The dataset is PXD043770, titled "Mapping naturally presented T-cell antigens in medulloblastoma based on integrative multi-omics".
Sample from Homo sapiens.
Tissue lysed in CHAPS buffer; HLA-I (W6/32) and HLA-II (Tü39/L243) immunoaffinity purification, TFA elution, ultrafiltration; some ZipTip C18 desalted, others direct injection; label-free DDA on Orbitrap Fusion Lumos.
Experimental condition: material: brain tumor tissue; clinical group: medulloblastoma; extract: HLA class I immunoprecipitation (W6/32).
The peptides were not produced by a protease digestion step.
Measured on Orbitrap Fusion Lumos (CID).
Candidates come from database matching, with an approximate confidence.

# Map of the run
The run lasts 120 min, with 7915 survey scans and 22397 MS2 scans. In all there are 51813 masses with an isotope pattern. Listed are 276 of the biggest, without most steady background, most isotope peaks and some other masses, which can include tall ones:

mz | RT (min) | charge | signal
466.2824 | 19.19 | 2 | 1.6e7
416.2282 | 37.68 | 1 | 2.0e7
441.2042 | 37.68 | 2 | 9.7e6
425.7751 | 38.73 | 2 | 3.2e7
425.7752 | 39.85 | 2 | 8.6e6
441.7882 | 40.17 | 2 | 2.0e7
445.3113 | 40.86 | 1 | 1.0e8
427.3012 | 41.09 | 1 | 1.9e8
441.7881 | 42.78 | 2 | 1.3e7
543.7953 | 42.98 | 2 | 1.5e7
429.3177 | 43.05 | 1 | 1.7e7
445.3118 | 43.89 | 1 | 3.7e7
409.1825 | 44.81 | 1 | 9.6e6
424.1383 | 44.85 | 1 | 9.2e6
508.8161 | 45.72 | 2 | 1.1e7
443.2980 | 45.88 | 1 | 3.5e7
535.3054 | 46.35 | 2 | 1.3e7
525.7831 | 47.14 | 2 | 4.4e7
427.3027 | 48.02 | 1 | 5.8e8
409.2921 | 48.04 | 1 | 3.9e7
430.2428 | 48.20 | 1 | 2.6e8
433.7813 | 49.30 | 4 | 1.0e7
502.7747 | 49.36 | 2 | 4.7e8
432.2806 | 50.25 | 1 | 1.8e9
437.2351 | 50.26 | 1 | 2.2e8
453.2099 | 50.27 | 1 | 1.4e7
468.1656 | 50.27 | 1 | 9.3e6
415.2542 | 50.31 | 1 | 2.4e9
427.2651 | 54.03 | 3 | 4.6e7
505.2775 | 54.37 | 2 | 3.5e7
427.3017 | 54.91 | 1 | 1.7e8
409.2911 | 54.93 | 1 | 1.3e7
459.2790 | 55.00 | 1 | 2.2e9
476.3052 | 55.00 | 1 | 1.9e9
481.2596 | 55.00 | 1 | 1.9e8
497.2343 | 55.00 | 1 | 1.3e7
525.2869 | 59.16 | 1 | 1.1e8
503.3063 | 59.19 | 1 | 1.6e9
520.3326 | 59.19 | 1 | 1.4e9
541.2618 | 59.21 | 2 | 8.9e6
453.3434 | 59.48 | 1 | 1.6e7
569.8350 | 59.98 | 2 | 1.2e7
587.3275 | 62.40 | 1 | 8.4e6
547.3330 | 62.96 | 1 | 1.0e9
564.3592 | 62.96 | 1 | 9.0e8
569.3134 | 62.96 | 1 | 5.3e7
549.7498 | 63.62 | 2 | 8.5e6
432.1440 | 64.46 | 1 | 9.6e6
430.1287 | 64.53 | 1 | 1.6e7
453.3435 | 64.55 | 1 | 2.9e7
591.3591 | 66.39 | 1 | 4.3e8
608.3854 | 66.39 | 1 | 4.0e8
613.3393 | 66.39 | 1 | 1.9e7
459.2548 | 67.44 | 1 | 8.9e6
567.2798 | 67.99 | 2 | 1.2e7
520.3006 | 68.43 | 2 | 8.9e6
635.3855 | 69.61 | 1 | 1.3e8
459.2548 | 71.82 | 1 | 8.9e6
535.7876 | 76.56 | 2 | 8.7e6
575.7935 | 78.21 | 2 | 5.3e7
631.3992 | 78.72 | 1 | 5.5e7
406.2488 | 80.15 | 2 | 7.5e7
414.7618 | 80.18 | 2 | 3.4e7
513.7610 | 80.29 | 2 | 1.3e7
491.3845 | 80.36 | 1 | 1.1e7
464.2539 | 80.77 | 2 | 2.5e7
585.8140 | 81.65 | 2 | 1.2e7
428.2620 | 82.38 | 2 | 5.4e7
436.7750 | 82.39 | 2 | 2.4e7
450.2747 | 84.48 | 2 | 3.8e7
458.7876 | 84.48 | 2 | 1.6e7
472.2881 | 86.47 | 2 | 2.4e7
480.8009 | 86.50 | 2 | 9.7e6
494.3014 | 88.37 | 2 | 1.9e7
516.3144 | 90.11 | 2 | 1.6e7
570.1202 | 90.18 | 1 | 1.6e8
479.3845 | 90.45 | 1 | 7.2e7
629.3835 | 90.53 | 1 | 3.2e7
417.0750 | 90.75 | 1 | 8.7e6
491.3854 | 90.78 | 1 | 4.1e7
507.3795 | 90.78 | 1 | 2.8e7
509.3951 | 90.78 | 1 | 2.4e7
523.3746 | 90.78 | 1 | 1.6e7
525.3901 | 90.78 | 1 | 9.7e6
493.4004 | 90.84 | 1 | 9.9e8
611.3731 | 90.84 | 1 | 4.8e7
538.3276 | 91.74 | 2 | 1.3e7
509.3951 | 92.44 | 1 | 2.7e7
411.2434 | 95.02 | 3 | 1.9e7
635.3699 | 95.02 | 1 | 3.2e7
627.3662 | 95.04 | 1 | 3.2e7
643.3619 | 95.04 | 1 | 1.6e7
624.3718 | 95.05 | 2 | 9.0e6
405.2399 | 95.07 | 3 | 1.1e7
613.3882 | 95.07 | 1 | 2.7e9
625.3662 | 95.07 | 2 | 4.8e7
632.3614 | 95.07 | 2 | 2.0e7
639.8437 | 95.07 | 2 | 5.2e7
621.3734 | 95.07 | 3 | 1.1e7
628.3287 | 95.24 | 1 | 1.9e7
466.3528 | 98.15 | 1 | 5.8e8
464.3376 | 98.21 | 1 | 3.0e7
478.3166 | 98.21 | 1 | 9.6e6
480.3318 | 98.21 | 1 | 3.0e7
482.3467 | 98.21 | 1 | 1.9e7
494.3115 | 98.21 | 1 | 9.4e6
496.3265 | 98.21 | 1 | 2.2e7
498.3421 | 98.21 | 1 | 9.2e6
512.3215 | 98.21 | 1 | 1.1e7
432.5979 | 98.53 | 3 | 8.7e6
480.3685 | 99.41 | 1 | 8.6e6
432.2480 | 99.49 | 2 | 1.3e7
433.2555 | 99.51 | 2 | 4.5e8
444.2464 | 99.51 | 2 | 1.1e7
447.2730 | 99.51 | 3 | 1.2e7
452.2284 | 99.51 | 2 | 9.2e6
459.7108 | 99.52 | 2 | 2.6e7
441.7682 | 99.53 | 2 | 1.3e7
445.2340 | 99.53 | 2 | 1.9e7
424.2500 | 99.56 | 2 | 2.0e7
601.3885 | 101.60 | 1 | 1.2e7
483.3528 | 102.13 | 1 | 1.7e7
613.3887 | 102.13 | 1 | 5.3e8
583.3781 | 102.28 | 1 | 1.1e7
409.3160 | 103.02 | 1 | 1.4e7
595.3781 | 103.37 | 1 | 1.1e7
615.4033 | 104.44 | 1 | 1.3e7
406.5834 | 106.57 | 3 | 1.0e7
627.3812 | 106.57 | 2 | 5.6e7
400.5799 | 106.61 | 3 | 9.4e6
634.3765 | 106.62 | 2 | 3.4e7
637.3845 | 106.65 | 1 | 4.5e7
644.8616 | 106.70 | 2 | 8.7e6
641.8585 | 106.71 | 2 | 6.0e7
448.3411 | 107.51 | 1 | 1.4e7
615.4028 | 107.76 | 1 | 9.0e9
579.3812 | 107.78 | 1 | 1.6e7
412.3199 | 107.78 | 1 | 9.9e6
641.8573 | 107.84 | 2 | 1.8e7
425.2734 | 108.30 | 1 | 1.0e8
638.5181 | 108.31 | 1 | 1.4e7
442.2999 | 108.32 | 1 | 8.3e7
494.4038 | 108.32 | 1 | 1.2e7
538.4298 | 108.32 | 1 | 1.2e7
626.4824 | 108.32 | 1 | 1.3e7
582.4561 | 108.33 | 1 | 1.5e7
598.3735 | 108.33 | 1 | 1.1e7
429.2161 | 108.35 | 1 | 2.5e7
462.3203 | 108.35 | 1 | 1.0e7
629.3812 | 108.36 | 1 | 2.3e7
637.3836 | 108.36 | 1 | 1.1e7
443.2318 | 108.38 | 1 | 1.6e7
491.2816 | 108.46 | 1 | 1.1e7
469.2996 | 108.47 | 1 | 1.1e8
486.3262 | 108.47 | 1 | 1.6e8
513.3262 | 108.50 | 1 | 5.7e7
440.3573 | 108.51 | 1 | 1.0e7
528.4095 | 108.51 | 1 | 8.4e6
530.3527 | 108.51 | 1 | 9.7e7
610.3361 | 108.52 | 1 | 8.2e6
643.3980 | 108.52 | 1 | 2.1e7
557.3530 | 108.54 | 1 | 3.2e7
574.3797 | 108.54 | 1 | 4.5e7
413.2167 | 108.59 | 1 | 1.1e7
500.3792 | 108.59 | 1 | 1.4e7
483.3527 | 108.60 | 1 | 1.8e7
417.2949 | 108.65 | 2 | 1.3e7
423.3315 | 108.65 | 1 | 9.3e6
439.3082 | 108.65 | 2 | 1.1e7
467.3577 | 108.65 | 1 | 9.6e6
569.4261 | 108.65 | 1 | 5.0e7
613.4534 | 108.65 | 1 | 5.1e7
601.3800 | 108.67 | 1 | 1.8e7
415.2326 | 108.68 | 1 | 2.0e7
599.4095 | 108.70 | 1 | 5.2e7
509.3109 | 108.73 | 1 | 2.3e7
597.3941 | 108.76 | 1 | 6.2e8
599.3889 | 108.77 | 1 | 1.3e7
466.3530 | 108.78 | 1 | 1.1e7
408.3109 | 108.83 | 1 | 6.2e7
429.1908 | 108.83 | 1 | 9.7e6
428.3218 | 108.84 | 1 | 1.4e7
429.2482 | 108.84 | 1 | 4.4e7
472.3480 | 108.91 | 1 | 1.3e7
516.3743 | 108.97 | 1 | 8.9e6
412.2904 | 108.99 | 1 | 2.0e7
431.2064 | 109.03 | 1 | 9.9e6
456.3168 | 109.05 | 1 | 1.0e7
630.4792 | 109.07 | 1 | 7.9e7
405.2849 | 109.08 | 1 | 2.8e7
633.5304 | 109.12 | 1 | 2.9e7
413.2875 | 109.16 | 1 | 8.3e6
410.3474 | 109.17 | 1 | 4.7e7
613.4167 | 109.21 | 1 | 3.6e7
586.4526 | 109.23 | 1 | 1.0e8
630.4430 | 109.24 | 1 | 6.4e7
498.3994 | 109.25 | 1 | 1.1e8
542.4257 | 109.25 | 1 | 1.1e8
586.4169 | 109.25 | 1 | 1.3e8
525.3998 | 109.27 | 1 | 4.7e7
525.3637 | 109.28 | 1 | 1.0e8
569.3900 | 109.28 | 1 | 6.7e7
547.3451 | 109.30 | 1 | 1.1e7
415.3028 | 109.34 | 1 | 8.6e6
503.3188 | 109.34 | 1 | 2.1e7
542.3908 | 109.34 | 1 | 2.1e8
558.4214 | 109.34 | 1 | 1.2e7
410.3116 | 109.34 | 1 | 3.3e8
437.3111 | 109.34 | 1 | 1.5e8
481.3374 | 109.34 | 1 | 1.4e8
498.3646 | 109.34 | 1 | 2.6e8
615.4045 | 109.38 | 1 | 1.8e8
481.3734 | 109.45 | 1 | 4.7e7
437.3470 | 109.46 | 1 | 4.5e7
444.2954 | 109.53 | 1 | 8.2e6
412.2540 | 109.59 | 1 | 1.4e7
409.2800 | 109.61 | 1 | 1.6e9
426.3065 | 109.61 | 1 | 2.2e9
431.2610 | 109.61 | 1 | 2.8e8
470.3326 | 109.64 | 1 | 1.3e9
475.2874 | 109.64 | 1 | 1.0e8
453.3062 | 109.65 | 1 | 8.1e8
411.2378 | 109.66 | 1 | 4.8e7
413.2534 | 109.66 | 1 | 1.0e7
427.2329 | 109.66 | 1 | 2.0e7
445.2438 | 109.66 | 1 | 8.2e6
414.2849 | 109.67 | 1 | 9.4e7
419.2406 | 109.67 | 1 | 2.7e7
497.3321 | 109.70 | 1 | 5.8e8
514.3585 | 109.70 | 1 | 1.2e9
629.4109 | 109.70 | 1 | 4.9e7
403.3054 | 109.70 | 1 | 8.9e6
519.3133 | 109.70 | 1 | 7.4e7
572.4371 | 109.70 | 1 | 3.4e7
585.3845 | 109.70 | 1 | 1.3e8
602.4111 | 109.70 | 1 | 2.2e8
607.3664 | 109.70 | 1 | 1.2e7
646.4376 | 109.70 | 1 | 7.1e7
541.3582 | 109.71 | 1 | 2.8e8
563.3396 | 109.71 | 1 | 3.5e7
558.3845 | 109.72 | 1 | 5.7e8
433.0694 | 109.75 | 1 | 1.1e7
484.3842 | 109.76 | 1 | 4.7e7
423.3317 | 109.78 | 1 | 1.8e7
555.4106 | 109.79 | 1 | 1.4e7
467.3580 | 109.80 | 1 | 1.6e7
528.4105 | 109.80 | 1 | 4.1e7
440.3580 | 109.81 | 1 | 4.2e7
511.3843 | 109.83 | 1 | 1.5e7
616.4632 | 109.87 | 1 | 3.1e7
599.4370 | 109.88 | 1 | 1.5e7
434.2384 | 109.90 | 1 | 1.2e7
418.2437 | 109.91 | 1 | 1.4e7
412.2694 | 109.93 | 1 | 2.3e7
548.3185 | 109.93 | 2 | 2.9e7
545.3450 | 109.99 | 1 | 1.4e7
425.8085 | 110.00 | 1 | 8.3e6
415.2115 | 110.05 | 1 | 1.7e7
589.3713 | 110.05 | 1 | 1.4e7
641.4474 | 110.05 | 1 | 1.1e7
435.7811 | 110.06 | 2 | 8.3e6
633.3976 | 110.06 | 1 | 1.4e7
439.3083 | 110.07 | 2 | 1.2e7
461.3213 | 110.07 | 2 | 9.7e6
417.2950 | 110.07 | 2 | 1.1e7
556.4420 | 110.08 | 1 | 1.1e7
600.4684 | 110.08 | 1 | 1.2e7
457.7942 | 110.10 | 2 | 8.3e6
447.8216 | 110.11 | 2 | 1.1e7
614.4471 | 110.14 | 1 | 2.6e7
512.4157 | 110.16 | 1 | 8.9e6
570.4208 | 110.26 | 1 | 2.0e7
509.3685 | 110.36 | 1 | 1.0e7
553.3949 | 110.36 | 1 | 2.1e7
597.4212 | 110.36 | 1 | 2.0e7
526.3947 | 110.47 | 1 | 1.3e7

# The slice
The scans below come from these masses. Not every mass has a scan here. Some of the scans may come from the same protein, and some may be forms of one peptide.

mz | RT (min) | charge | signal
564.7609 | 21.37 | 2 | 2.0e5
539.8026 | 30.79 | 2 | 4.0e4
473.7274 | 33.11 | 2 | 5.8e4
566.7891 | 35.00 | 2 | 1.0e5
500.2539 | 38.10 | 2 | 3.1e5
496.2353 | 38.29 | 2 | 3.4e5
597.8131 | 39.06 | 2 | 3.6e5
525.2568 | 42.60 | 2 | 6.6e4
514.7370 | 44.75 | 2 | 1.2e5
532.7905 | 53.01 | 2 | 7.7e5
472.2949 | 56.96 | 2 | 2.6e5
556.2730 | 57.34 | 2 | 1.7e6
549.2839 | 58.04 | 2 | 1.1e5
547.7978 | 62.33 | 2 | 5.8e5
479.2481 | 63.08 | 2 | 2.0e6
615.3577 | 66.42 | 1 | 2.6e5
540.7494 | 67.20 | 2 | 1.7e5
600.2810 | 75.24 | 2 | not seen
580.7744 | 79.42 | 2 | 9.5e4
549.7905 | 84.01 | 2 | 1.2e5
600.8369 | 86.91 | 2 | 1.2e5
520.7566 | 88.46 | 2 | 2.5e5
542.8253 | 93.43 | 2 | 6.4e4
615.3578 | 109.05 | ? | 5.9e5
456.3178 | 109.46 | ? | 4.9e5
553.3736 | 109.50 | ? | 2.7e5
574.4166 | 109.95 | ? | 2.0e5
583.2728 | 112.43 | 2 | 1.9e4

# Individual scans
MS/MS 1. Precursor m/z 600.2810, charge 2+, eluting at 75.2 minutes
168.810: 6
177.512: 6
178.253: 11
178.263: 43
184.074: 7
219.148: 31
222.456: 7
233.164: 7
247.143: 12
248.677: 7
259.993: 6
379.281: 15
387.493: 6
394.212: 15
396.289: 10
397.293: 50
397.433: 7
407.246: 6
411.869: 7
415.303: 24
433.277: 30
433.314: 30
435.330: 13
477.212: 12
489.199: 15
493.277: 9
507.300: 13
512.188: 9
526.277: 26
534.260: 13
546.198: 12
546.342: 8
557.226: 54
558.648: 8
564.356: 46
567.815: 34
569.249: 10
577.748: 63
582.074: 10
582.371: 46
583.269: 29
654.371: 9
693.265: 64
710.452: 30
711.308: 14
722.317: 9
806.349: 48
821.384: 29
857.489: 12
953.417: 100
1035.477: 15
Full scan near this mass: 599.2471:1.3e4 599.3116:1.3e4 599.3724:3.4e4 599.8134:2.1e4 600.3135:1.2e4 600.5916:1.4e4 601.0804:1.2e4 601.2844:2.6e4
Peptide candidates:
* VFFLFDHQM[+15.9949] | very high
Assigned peaks: y(7) = 953.417, y(5) = 693.265, y(6) = 806.349, a(2) = 219.148, b(3) = 394.212, b(4) = 507.300, y(7)++ = 477.212, b(2) = 247.143, y(4) = 546.198, b(5) = 654.371

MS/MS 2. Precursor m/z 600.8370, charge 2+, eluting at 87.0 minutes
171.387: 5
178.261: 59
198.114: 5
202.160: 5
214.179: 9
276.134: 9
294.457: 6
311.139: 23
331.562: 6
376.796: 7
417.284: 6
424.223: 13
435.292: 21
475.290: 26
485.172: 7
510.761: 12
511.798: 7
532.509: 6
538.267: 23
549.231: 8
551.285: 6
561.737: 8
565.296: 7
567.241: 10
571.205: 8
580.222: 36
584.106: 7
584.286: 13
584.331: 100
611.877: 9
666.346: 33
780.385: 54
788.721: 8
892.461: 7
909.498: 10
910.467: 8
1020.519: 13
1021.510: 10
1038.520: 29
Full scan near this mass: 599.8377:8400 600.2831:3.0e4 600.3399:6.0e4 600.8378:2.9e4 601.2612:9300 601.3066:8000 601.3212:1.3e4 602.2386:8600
Peptide candidates:
* FYLLIQTVGF | moderate
Assigned peaks: b(2) = 311.139, b(3) = 424.223, y(5) = 551.285

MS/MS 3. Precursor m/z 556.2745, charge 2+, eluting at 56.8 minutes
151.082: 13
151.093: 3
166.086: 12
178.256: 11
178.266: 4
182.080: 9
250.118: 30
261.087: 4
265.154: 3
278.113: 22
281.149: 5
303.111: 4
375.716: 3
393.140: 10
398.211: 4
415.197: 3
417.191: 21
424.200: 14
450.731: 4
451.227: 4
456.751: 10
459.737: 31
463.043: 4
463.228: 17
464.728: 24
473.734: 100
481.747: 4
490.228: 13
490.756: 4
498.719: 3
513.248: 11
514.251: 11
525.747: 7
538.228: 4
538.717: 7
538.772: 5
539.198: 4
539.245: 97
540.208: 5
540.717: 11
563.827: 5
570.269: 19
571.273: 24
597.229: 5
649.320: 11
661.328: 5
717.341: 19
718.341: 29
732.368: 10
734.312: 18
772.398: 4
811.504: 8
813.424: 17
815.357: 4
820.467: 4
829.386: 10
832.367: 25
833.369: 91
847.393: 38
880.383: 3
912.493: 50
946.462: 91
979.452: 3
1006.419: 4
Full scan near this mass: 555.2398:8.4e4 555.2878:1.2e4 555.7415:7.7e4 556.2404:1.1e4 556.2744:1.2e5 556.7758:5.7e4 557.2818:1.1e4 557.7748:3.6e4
Peptide candidates:
* LPHDPTADVF | very high
Assigned peaks: b(9)++ = 473.734, b(9) = 946.462, b(8) = 847.393, b(9)-H2O++ = 464.728, b(4) = 463.228, b(8)++ = 424.200, y(1) = 166.086, y(6) = 649.320, b(7) = 732.368, b(8)-H2O = 829.386, b(6) = 661.328, y(2) = 265.154, b(8)-H2O++ = 415.197
Likely also present: NYDFGPIHM[+15.9949] (2+, m/z 555.24): b(2) = 278.113, y(2) = 303.111, b(3) = 393.140, y(4) = 513.248, b(4) = 540.208, y(5) = 570.269, b(5) = 597.229, y(6) = 717.341, y(7) = 832.367

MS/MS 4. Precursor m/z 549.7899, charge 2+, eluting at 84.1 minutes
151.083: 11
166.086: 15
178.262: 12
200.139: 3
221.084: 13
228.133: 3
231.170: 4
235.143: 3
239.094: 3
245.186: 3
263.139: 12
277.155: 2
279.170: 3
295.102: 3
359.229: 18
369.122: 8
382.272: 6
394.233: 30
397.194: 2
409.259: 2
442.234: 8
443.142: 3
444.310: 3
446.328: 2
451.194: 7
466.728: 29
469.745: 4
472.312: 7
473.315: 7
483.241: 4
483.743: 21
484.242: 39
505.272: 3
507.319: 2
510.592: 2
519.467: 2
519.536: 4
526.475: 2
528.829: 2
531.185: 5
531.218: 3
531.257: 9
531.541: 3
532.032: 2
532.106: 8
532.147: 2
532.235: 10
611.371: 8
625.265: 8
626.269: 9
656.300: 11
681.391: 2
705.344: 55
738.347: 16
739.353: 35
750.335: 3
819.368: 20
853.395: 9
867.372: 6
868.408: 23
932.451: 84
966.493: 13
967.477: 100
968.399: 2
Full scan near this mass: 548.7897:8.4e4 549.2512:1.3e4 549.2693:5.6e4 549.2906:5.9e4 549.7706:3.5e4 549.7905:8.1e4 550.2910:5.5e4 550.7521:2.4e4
Peptide candidates:
* VYVDDIYVI | very high
Assigned peaks: b(8) = 967.477, b(6) = 705.344, y(3) = 394.233, b(7) = 868.408, b(2) = 263.139, y(2) = 231.170, a(2) = 235.143, y(4) = 507.319
Likely also present: TYNM[+15.9949]VLNLL (2+, m/z 548.79): y(2) = 245.186, y(3) = 359.229, y(4) = 472.312, b(5) = 625.265, b(6) = 738.347

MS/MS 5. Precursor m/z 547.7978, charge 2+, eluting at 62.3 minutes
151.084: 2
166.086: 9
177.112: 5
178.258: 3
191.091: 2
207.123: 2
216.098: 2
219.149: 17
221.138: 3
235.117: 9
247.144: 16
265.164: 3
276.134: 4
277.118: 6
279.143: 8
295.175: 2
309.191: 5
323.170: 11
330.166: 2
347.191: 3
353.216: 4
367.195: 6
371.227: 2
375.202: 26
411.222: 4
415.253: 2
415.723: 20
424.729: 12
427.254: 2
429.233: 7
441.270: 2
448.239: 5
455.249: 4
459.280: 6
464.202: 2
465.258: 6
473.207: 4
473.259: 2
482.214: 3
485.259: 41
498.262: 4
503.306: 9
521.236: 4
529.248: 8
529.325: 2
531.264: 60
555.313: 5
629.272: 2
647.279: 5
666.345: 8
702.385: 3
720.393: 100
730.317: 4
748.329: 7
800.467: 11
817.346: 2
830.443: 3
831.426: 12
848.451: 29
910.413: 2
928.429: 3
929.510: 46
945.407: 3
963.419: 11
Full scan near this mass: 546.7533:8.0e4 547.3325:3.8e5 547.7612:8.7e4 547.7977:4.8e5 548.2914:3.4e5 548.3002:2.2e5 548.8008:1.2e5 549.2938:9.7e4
Peptide candidates:
* VFQPKSLEF | very high
Assigned peaks: y(6) = 720.393, b(8) = 929.510, y(7) = 848.451, b(3) = 375.202, y(7)-H2O++ = 415.723, a(2) = 219.149, b(2) = 247.144, y(7)-NH3 = 831.426, y(7)++ = 424.729, b(7) = 800.467, y(1) = 166.086, b(8)++ = 465.258, y(2)-H2O = 277.118, int PKSLE = 555.313, int FQ = 276.134, y(8)++ = 498.262, y(7)-H2O = 830.443, y(6)-H2O = 702.385, int SLE = 330.166

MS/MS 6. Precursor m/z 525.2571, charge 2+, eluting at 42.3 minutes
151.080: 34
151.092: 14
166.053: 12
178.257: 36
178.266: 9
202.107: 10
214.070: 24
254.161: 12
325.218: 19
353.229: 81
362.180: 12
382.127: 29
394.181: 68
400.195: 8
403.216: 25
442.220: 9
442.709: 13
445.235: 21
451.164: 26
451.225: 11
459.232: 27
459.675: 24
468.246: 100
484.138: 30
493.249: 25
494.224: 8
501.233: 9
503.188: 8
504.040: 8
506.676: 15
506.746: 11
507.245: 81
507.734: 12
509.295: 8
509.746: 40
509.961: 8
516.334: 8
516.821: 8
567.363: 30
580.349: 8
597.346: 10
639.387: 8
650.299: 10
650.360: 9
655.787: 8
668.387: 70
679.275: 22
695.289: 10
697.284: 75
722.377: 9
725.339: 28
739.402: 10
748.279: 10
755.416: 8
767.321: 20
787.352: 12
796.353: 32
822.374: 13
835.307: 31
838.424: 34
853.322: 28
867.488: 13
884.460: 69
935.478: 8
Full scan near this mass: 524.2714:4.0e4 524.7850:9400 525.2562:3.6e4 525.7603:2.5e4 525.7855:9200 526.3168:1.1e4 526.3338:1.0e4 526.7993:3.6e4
Peptide candidates:
* RPVPFASEM[+15.9949] | very high
Assigned peaks: b(3) = 353.229, y(6) = 697.284, b(6) = 668.387, b(8) = 884.460, y(7) = 796.353, y(3) = 382.127, y(6)-H2O = 679.275, b(2) = 254.161, y(1) = 166.053, b(5) = 597.346, b(7) = 755.416
Likely also present: IPIANTEKY (2+, m/z 524.79): b(7) = 739.402, y(7) = 838.424, b(8) = 867.488, y(8) = 935.478

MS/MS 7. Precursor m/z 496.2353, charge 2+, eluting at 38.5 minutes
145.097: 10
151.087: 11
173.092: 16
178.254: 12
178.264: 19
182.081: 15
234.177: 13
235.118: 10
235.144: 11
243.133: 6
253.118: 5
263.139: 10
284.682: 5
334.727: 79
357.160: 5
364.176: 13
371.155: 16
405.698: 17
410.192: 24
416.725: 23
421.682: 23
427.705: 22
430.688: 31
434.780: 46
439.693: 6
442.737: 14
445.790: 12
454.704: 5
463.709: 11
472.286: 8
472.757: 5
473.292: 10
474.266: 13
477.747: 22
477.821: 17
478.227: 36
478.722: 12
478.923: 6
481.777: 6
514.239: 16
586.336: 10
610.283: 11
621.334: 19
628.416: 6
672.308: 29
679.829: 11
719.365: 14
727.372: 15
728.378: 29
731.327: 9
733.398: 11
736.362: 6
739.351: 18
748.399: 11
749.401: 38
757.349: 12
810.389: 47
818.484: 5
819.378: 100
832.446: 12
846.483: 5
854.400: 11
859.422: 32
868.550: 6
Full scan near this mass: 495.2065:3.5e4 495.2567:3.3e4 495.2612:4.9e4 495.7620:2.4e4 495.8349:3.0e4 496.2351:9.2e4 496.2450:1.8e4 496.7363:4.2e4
Peptide candidates:
* TAFGHPQAY | very high
Assigned peaks: y(7) = 819.378, b(8) = 810.389, y(4) = 478.227, y(6) = 672.308, y(7)++ = 410.192, b(7) = 739.351, b(8)++ = 405.698, b(2) = 173.092, b(5) = 514.239, y(1) = 182.081, a(2) = 145.097, y(2) = 253.118

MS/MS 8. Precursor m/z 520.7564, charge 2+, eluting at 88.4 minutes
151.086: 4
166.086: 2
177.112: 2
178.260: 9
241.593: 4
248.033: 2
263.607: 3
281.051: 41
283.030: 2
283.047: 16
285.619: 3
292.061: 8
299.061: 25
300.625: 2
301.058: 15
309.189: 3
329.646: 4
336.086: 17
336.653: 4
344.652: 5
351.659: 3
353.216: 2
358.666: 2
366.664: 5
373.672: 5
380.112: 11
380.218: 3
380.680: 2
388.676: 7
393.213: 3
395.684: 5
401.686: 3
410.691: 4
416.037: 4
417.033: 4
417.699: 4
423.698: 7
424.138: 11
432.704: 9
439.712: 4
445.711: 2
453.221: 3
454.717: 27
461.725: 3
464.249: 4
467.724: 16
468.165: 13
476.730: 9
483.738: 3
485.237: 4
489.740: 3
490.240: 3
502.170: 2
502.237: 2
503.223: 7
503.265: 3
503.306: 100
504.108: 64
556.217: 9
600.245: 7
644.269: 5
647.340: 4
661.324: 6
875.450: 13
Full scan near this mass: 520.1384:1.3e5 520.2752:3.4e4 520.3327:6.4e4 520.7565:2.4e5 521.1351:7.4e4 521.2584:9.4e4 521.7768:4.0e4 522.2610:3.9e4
Peptide candidates: no peptide assigned

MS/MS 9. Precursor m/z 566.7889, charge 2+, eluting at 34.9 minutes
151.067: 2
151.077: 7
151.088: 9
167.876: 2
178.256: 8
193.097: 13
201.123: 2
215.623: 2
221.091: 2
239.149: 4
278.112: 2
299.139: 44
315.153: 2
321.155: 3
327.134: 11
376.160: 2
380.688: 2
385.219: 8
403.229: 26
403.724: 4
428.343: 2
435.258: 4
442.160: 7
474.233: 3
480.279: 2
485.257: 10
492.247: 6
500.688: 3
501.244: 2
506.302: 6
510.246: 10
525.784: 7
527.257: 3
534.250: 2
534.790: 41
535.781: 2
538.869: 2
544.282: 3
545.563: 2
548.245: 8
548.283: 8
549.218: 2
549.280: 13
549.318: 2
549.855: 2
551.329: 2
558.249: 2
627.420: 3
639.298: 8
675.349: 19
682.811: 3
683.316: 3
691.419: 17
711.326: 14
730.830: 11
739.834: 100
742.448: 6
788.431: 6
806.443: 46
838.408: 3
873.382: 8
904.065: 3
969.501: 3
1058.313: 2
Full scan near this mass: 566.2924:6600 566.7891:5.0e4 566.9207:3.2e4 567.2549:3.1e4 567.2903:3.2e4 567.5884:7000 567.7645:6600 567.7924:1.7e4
Peptide candidates:
* YYDGKVM[+15.9949]KL | very high
Assigned peaks: y(7) = 806.443, a(2) = 299.139, p-CH4SO++ = 534.790, y(6) = 691.419, b(2) = 327.134, y(8)++ = 485.257, b(7) = 873.382, b(3) = 442.160, y(7)-H2O = 788.431, y(7)-CH4SO = 742.448, y(4) = 506.302, y(7)++ = 403.724, y(8) = 969.501, y(6)-CH4SO = 627.420, b(8)++ = 501.244

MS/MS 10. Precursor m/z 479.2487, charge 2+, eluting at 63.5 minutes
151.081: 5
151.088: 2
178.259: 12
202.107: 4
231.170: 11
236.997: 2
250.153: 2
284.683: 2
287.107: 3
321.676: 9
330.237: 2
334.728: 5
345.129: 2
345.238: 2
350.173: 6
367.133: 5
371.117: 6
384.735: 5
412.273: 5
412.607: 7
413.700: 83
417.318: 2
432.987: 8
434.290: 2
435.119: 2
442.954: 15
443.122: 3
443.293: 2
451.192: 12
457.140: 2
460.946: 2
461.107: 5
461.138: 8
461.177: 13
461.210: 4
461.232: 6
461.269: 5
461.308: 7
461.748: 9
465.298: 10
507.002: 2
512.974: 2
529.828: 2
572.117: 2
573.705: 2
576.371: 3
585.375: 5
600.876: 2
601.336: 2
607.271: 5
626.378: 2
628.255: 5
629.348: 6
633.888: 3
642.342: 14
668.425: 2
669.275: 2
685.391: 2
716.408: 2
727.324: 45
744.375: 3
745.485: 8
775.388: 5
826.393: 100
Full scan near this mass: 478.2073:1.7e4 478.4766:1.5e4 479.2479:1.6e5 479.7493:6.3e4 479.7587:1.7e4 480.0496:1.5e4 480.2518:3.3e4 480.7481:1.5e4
Peptide candidates:
* NVDPDSVVL | very high
Assigned peaks: b(8) = 826.393, b(7) = 727.324, y(2) = 231.170, y(6) = 629.348, b(6) = 628.255, y(7) = 744.375, y(3) = 330.237

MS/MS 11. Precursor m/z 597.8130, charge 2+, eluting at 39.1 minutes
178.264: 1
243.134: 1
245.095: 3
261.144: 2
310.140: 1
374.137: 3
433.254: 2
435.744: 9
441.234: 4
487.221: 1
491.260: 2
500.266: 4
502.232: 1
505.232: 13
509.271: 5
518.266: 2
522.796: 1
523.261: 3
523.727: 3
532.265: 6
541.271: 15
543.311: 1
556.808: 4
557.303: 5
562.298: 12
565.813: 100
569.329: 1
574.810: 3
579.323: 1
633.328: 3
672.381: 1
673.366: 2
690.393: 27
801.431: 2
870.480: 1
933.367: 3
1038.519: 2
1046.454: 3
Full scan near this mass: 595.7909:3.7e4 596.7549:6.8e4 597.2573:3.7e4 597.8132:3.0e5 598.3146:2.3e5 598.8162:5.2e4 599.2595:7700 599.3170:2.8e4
Peptide candidates:
* RYLEKPM[+15.9949]EI | very high
Assigned peaks: p-CH4SO++ = 565.813, b(5) = 690.393, y(4) = 505.232, b(4) = 562.298, b(8)++ = 532.265, y(4)-CH4SO = 441.234, y(5) = 633.328, b(8)-H2O++ = 523.261, int PM[+15.9949]E = 374.137, b(3) = 433.254, b(5)-NH3 = 673.366, y(8) = 1038.519, y(2) = 261.144, y(2)-H2O = 243.134, int EKPM[+15.9949] = 502.232, y(5)-CH4SO = 569.329, b(5)-H2O = 672.381, b(7)-CH4SO = 870.480, y(4)-H2O = 487.221

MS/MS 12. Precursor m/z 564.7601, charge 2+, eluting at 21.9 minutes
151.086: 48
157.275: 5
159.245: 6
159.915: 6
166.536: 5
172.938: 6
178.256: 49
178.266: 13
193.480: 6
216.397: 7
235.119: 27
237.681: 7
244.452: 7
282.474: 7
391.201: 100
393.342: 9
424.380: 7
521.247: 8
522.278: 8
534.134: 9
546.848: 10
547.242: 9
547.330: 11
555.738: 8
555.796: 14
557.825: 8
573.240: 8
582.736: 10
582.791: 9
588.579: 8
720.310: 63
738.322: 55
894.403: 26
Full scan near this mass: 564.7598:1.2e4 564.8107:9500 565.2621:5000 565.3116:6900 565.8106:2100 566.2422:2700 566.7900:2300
Peptide candidates: no peptide assigned

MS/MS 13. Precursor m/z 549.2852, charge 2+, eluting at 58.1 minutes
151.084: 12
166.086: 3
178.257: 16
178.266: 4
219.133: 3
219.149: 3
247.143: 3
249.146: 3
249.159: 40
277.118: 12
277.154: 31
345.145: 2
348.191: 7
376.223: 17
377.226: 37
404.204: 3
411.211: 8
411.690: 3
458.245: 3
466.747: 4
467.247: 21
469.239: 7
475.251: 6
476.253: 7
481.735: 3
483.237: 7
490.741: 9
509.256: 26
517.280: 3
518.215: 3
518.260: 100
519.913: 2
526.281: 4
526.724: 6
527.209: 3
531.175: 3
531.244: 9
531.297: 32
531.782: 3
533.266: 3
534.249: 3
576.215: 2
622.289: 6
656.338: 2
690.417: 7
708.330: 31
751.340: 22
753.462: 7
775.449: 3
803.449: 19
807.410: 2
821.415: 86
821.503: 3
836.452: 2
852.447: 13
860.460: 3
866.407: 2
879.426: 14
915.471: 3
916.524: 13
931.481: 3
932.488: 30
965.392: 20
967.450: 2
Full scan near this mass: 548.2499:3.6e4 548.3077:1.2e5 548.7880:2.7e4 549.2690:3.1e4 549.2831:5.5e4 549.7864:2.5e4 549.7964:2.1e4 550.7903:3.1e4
Peptide candidates:
* LYLGRAEEF | very high
Assigned peaks: y(7) = 821.415, a(2) = 249.159, y(6) = 708.330, b(2) = 277.154, b(8) = 932.488, y(2)-H2O = 277.118, y(7)++ = 411.211, b(8)++ = 466.747, y(1) = 166.086, y(8)-NH3 = 967.450

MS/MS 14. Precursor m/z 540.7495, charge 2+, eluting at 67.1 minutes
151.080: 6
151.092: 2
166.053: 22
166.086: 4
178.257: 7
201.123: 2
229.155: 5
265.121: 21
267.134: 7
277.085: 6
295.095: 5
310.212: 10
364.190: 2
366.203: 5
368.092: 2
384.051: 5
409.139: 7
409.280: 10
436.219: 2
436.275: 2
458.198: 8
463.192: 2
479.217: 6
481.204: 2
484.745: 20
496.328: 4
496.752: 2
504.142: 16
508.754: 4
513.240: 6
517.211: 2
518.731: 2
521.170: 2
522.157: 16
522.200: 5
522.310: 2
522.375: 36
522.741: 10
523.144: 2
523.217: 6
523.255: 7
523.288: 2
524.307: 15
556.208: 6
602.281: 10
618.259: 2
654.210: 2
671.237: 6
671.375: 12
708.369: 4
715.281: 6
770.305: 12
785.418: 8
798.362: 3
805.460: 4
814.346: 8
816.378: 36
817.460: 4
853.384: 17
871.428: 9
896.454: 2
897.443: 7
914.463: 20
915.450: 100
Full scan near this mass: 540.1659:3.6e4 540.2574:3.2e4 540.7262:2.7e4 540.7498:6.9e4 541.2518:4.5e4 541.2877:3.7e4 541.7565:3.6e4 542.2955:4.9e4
Peptide candidates:
* FPEVEDVVM[+15.9949] | very high
Assigned peaks: b(8) = 915.450, b(7) = 816.378, y(1) = 166.053, y(2) = 265.121, b(5) = 602.281, b(8)-H2O = 897.443, y(4) = 479.217, p-CH4SO++ = 508.754, b(7)-H2O = 798.362, y(2)-CH4SO = 201.123, y(3) = 364.190
Likely also present: LPVVDFNEM[+15.9949] (2+, m/z 540.26): y(2) = 295.095, b(3) = 310.212, y(3) = 409.139, b(4) = 409.280, b(5) = 524.307, y(4) = 556.208, y(5) = 671.237, b(6) = 671.375, y(6) = 770.305, b(7) = 785.418, b(8) = 914.463

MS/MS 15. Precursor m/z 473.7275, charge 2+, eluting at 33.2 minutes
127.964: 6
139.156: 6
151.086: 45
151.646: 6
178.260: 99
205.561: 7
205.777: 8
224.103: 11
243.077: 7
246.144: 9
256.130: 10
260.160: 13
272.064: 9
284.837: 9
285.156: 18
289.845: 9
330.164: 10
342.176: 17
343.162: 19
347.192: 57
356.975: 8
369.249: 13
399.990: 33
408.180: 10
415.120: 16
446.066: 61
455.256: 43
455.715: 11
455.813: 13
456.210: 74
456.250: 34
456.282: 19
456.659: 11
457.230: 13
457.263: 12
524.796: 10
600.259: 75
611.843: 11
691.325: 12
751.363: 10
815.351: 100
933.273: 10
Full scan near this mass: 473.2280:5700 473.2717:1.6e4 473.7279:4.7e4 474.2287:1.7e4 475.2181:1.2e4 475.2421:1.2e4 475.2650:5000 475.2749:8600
Peptide candidates:
* GPTSQESQL | very high
Assigned peaks: b(8) = 815.351, b(6) = 600.259, y(3) = 347.192, b(4) = 343.162, y(2) = 260.160, y(6) = 691.325, y(3)-NH3 = 330.164, b(3) = 256.130

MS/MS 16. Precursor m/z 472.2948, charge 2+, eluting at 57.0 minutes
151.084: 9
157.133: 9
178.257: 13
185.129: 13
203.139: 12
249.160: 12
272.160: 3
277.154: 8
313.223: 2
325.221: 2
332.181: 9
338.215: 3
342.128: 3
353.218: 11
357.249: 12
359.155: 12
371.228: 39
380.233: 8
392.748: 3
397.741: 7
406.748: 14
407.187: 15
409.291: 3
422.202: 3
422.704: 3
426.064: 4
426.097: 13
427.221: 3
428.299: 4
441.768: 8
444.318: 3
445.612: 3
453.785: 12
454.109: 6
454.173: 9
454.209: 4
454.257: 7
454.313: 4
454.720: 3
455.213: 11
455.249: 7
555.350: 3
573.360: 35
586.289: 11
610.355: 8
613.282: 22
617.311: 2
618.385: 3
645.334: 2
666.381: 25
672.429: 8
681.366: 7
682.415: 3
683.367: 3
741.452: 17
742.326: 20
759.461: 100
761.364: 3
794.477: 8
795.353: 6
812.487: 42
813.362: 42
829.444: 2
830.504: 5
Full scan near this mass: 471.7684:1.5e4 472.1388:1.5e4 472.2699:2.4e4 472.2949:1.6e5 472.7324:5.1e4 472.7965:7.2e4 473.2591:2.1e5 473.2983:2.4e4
Peptide candidates:
* IASVEKLAL | very high
Assigned peaks: y(7) = 759.461, b(8) = 812.487, b(4) = 371.228, y(5) = 573.360, b(7) = 741.452, b(8)++ = 406.748, b(2) = 185.129, y(2) = 203.139, b(4)-H2O = 353.218, a(2) = 157.133, b(8)-H2O = 794.477, b(6)-H2O = 610.355, y(6) = 672.429, y(7)++ = 380.233, b(8)-H2O++ = 397.741, y(8) = 830.504, b(3) = 272.160, y(5)-H2O = 555.350, y(4) = 444.318, int KLA = 313.223

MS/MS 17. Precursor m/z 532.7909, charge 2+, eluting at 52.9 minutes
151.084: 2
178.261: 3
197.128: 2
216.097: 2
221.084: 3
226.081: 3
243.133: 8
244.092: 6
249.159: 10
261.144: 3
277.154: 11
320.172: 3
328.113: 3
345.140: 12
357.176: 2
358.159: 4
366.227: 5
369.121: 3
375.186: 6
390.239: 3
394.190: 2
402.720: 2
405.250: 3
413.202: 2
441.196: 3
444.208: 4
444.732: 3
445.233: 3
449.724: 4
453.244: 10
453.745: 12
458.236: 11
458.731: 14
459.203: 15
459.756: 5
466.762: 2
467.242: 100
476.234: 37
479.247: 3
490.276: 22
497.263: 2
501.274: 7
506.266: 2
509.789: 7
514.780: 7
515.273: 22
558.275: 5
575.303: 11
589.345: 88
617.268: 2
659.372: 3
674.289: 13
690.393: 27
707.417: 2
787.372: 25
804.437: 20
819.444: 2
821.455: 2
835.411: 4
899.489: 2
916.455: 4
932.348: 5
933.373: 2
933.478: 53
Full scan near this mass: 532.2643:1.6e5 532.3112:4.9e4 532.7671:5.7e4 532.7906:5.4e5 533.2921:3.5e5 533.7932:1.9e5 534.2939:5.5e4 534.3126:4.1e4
Peptide candidates:
* RYGLVTNEI | very high
Assigned peaks: b(8)++ = 467.242, b(5) = 589.345, b(8) = 933.478, y(4) = 476.234, b(6) = 690.393, b(4) = 490.276, b(7) = 804.437, y(4)-NH3 = 459.203, b(8)-NH3++ = 458.731, int TNE = 345.140, y(5) = 575.303, b(8)-H2O++ = 458.236, y(2)-H2O = 243.133, y(3) = 375.186, int NE = 244.092, y(5)-NH3 = 558.275, b(8)-NH3 = 916.455, y(3)-NH3 = 358.159, int VTNE = 444.208, y(2) = 261.144, int NE-H2O = 226.081, b(2) = 320.172, b(7)++ = 402.720, int TN = 216.097, y(3)-H2O = 357.176

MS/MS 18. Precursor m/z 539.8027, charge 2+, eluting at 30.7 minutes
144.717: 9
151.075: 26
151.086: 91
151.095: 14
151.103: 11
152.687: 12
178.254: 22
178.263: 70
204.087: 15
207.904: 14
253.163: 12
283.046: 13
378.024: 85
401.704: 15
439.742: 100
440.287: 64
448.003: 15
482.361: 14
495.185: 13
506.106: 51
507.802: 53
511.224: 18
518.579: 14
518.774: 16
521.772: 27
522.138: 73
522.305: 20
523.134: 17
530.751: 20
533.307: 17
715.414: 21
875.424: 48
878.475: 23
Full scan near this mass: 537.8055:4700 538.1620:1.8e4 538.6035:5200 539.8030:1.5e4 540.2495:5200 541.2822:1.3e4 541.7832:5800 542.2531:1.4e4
Peptide candidates:
* SLYM[+15.9949]KPPVK | high
Assigned peaks: y(7)++ = 439.742, y(4) = 440.287, p-CH4SO++ = 507.802, y(7) = 878.475, y(6) = 715.414, b(4) = 511.224

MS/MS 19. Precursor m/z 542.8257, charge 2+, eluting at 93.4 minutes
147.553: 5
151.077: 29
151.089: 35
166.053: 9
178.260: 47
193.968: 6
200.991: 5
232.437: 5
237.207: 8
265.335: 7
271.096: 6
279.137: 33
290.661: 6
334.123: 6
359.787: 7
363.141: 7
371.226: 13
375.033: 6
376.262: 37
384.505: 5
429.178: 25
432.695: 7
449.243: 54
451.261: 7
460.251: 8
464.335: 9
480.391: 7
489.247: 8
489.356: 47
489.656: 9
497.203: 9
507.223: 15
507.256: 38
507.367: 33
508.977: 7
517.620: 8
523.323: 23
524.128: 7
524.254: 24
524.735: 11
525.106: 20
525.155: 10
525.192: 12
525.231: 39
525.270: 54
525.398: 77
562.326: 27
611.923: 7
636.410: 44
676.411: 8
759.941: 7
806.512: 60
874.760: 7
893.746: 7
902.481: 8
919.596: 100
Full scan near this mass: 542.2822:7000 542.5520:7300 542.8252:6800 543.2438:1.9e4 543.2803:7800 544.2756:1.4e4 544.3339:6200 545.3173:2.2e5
Peptide candidates:
* LPAQLLGLLM[+15.9949] | high
Assigned peaks: b(9) = 919.596, b(8) = 806.512, y(4) = 449.243, b(6) = 636.410, y(2) = 279.137, y(5) = 562.326, b(5) = 523.323, y(1) = 166.053

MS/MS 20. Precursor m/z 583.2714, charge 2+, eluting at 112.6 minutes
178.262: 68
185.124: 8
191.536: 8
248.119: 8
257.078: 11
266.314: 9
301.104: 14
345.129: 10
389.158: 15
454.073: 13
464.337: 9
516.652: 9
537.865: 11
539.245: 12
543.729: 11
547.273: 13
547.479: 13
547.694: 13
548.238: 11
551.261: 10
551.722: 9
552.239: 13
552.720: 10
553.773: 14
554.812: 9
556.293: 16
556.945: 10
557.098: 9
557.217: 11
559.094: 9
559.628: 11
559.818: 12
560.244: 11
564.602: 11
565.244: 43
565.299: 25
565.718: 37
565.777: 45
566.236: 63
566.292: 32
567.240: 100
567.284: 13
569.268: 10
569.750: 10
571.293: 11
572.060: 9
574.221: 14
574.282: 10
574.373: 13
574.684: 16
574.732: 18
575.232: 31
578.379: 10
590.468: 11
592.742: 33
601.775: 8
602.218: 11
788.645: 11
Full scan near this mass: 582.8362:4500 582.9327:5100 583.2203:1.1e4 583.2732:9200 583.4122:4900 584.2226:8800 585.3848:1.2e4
Peptide candidates: unassigned

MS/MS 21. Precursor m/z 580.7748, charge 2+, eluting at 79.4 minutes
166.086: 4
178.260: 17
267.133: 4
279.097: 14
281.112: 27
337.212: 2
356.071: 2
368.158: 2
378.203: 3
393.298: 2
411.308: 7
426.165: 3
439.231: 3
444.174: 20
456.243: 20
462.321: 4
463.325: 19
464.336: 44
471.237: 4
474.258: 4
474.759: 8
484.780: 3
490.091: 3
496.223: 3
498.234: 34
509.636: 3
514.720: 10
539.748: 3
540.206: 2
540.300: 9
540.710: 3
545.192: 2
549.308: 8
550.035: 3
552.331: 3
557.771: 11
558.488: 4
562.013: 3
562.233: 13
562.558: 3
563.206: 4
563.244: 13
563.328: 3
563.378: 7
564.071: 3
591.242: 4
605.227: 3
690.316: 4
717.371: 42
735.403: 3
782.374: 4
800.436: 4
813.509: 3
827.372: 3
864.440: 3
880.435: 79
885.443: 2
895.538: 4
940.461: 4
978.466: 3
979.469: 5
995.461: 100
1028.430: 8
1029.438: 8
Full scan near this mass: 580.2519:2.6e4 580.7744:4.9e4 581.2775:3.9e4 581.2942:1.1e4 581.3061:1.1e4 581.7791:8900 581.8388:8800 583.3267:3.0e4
Peptide candidates:
* GYLHVFYDF | very high
Assigned peaks: b(8) = 995.461, b(7) = 880.435, b(6) = 717.371, b(8)++ = 498.234, y(2) = 281.112, y(3) = 444.174, int YD = 279.097, y(5) = 690.316, y(1) = 166.086, b(4) = 471.237, y(4) = 591.242, y(7) = 940.461, y(3)-H2O = 426.165, y(6) = 827.372

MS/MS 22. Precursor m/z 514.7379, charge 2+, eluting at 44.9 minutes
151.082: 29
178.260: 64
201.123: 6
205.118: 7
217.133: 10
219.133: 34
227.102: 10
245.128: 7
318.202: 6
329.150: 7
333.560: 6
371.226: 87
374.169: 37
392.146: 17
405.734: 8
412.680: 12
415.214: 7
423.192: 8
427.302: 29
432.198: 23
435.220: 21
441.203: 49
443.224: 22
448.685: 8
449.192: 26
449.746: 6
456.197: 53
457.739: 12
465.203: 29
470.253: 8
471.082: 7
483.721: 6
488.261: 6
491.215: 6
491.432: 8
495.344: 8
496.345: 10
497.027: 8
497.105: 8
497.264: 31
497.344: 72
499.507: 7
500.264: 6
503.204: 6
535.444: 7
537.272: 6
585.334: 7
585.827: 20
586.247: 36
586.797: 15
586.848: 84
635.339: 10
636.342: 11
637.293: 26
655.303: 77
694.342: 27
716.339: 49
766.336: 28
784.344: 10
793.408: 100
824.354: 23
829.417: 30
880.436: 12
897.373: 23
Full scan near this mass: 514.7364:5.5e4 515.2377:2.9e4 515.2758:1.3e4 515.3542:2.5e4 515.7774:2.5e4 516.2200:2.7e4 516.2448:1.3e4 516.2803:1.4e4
Peptide candidates:
* FPEPDTHSV | very high
Assigned peaks: y(6) = 655.303, b(8)++ = 456.197, y(8)++ = 441.203, b(3) = 374.169, b(5) = 586.247, y(7)-H2O = 766.336, y(6)-H2O = 637.293, y(8)-H2O++ = 432.198, b(7) = 824.354, y(4) = 443.224, b(7)++ = 412.680, y(7) = 784.344, a(2) = 217.133, y(2) = 205.118, b(2) = 245.128

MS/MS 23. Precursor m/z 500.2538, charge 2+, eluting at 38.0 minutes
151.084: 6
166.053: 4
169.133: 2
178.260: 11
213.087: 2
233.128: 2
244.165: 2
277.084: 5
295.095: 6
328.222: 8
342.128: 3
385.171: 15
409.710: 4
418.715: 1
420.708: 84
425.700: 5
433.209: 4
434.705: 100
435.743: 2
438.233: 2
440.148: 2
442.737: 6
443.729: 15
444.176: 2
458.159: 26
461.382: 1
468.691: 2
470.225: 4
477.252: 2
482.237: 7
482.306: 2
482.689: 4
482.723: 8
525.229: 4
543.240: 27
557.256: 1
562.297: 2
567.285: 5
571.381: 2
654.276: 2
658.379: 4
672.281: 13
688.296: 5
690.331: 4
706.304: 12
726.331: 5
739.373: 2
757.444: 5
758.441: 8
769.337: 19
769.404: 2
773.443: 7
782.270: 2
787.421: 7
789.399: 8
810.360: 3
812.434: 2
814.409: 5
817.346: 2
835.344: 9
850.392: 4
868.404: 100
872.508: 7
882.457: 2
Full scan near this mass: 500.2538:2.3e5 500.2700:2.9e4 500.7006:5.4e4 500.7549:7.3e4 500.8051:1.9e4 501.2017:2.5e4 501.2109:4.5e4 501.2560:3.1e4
Peptide candidates:
* DPEKSDPVI | very high
Assigned peaks: b(8) = 868.404, b(8)++ = 434.705, b(7) = 769.337, b(7)++ = 385.171, b(6) = 672.281, y(3) = 328.222, y(7) = 787.421, y(8)++ = 442.737, b(8)-H2O++ = 425.700, b(8)-H2O = 850.392, y(6) = 658.379, b(4) = 470.225, b(3) = 342.128, b(2) = 213.087, b(6)-H2O = 654.276, y(7)-H2O = 769.404, b(5) = 557.256

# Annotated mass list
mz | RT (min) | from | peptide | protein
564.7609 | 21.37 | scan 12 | unknown | -
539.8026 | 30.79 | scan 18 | SLYM[+15.9949]KPPVK | LAMA4
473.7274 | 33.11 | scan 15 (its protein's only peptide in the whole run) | GPTSQESQL | INTS12 (rests on one peptide)
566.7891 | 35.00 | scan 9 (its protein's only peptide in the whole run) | YYDGKVM[+15.9949]KL | TOP1 (rests on one peptide)
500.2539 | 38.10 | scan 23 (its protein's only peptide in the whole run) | DPEKSDPVI | ZNHIT6 (rests on one peptide)
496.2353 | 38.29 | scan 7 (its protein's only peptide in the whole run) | TAFGHPQAY | SNX9 (rests on one peptide)
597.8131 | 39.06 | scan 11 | RYLEKPM[+15.9949]EI | STAT3
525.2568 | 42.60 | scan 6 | RPVPFASEM[+15.9949] | DUSP6
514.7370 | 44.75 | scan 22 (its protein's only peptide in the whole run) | FPEPDTHSV | LRIG1 (rests on one peptide)
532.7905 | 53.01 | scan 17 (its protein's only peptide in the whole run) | RYGLVTNEI | IFIH1 (rests on one peptide)
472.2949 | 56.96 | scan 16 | IASVEKLAL | MTMR6
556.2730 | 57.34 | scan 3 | LPHDPTADVF | BRIX1
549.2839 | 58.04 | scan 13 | LYLGRAEEF | CHPF2
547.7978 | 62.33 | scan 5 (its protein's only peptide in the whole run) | VFQPKSLEF | PRUNE2 (rests on one peptide)
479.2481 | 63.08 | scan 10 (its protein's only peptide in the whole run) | NVDPDSVVL | GADD45B (rests on one peptide)
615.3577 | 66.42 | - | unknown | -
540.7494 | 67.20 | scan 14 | FPEVEDVVM[+15.9949] | EIF2S1
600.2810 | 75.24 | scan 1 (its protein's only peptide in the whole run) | VFFLFDHQM[+15.9949] | ARHGEF9 (rests on one peptide)
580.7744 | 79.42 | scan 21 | GYLHVFYDF | LAMA4
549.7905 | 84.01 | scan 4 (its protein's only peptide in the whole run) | VYVDDIYVI | KNL1 (rests on one peptide)
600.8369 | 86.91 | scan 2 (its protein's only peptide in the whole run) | FYLLIQTVGF (uncertain) | LMAN1L, if the peptide is right (rests on one peptide)
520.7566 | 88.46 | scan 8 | unknown | -
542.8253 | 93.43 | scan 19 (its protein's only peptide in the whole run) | LPAQLLGLLM[+15.9949] | IGKV2D-26 (or a close relative) (rests on one peptide)
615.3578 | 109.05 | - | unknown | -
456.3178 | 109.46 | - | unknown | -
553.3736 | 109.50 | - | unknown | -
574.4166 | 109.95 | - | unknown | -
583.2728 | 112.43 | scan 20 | unknown | -

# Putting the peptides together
- Scans 18 and 21: 2 peptides of Laminin subunit alpha-4 (LAMA4, Q16363). These scans cover residues 862-870 and 1105-1113 of its 1823 residues.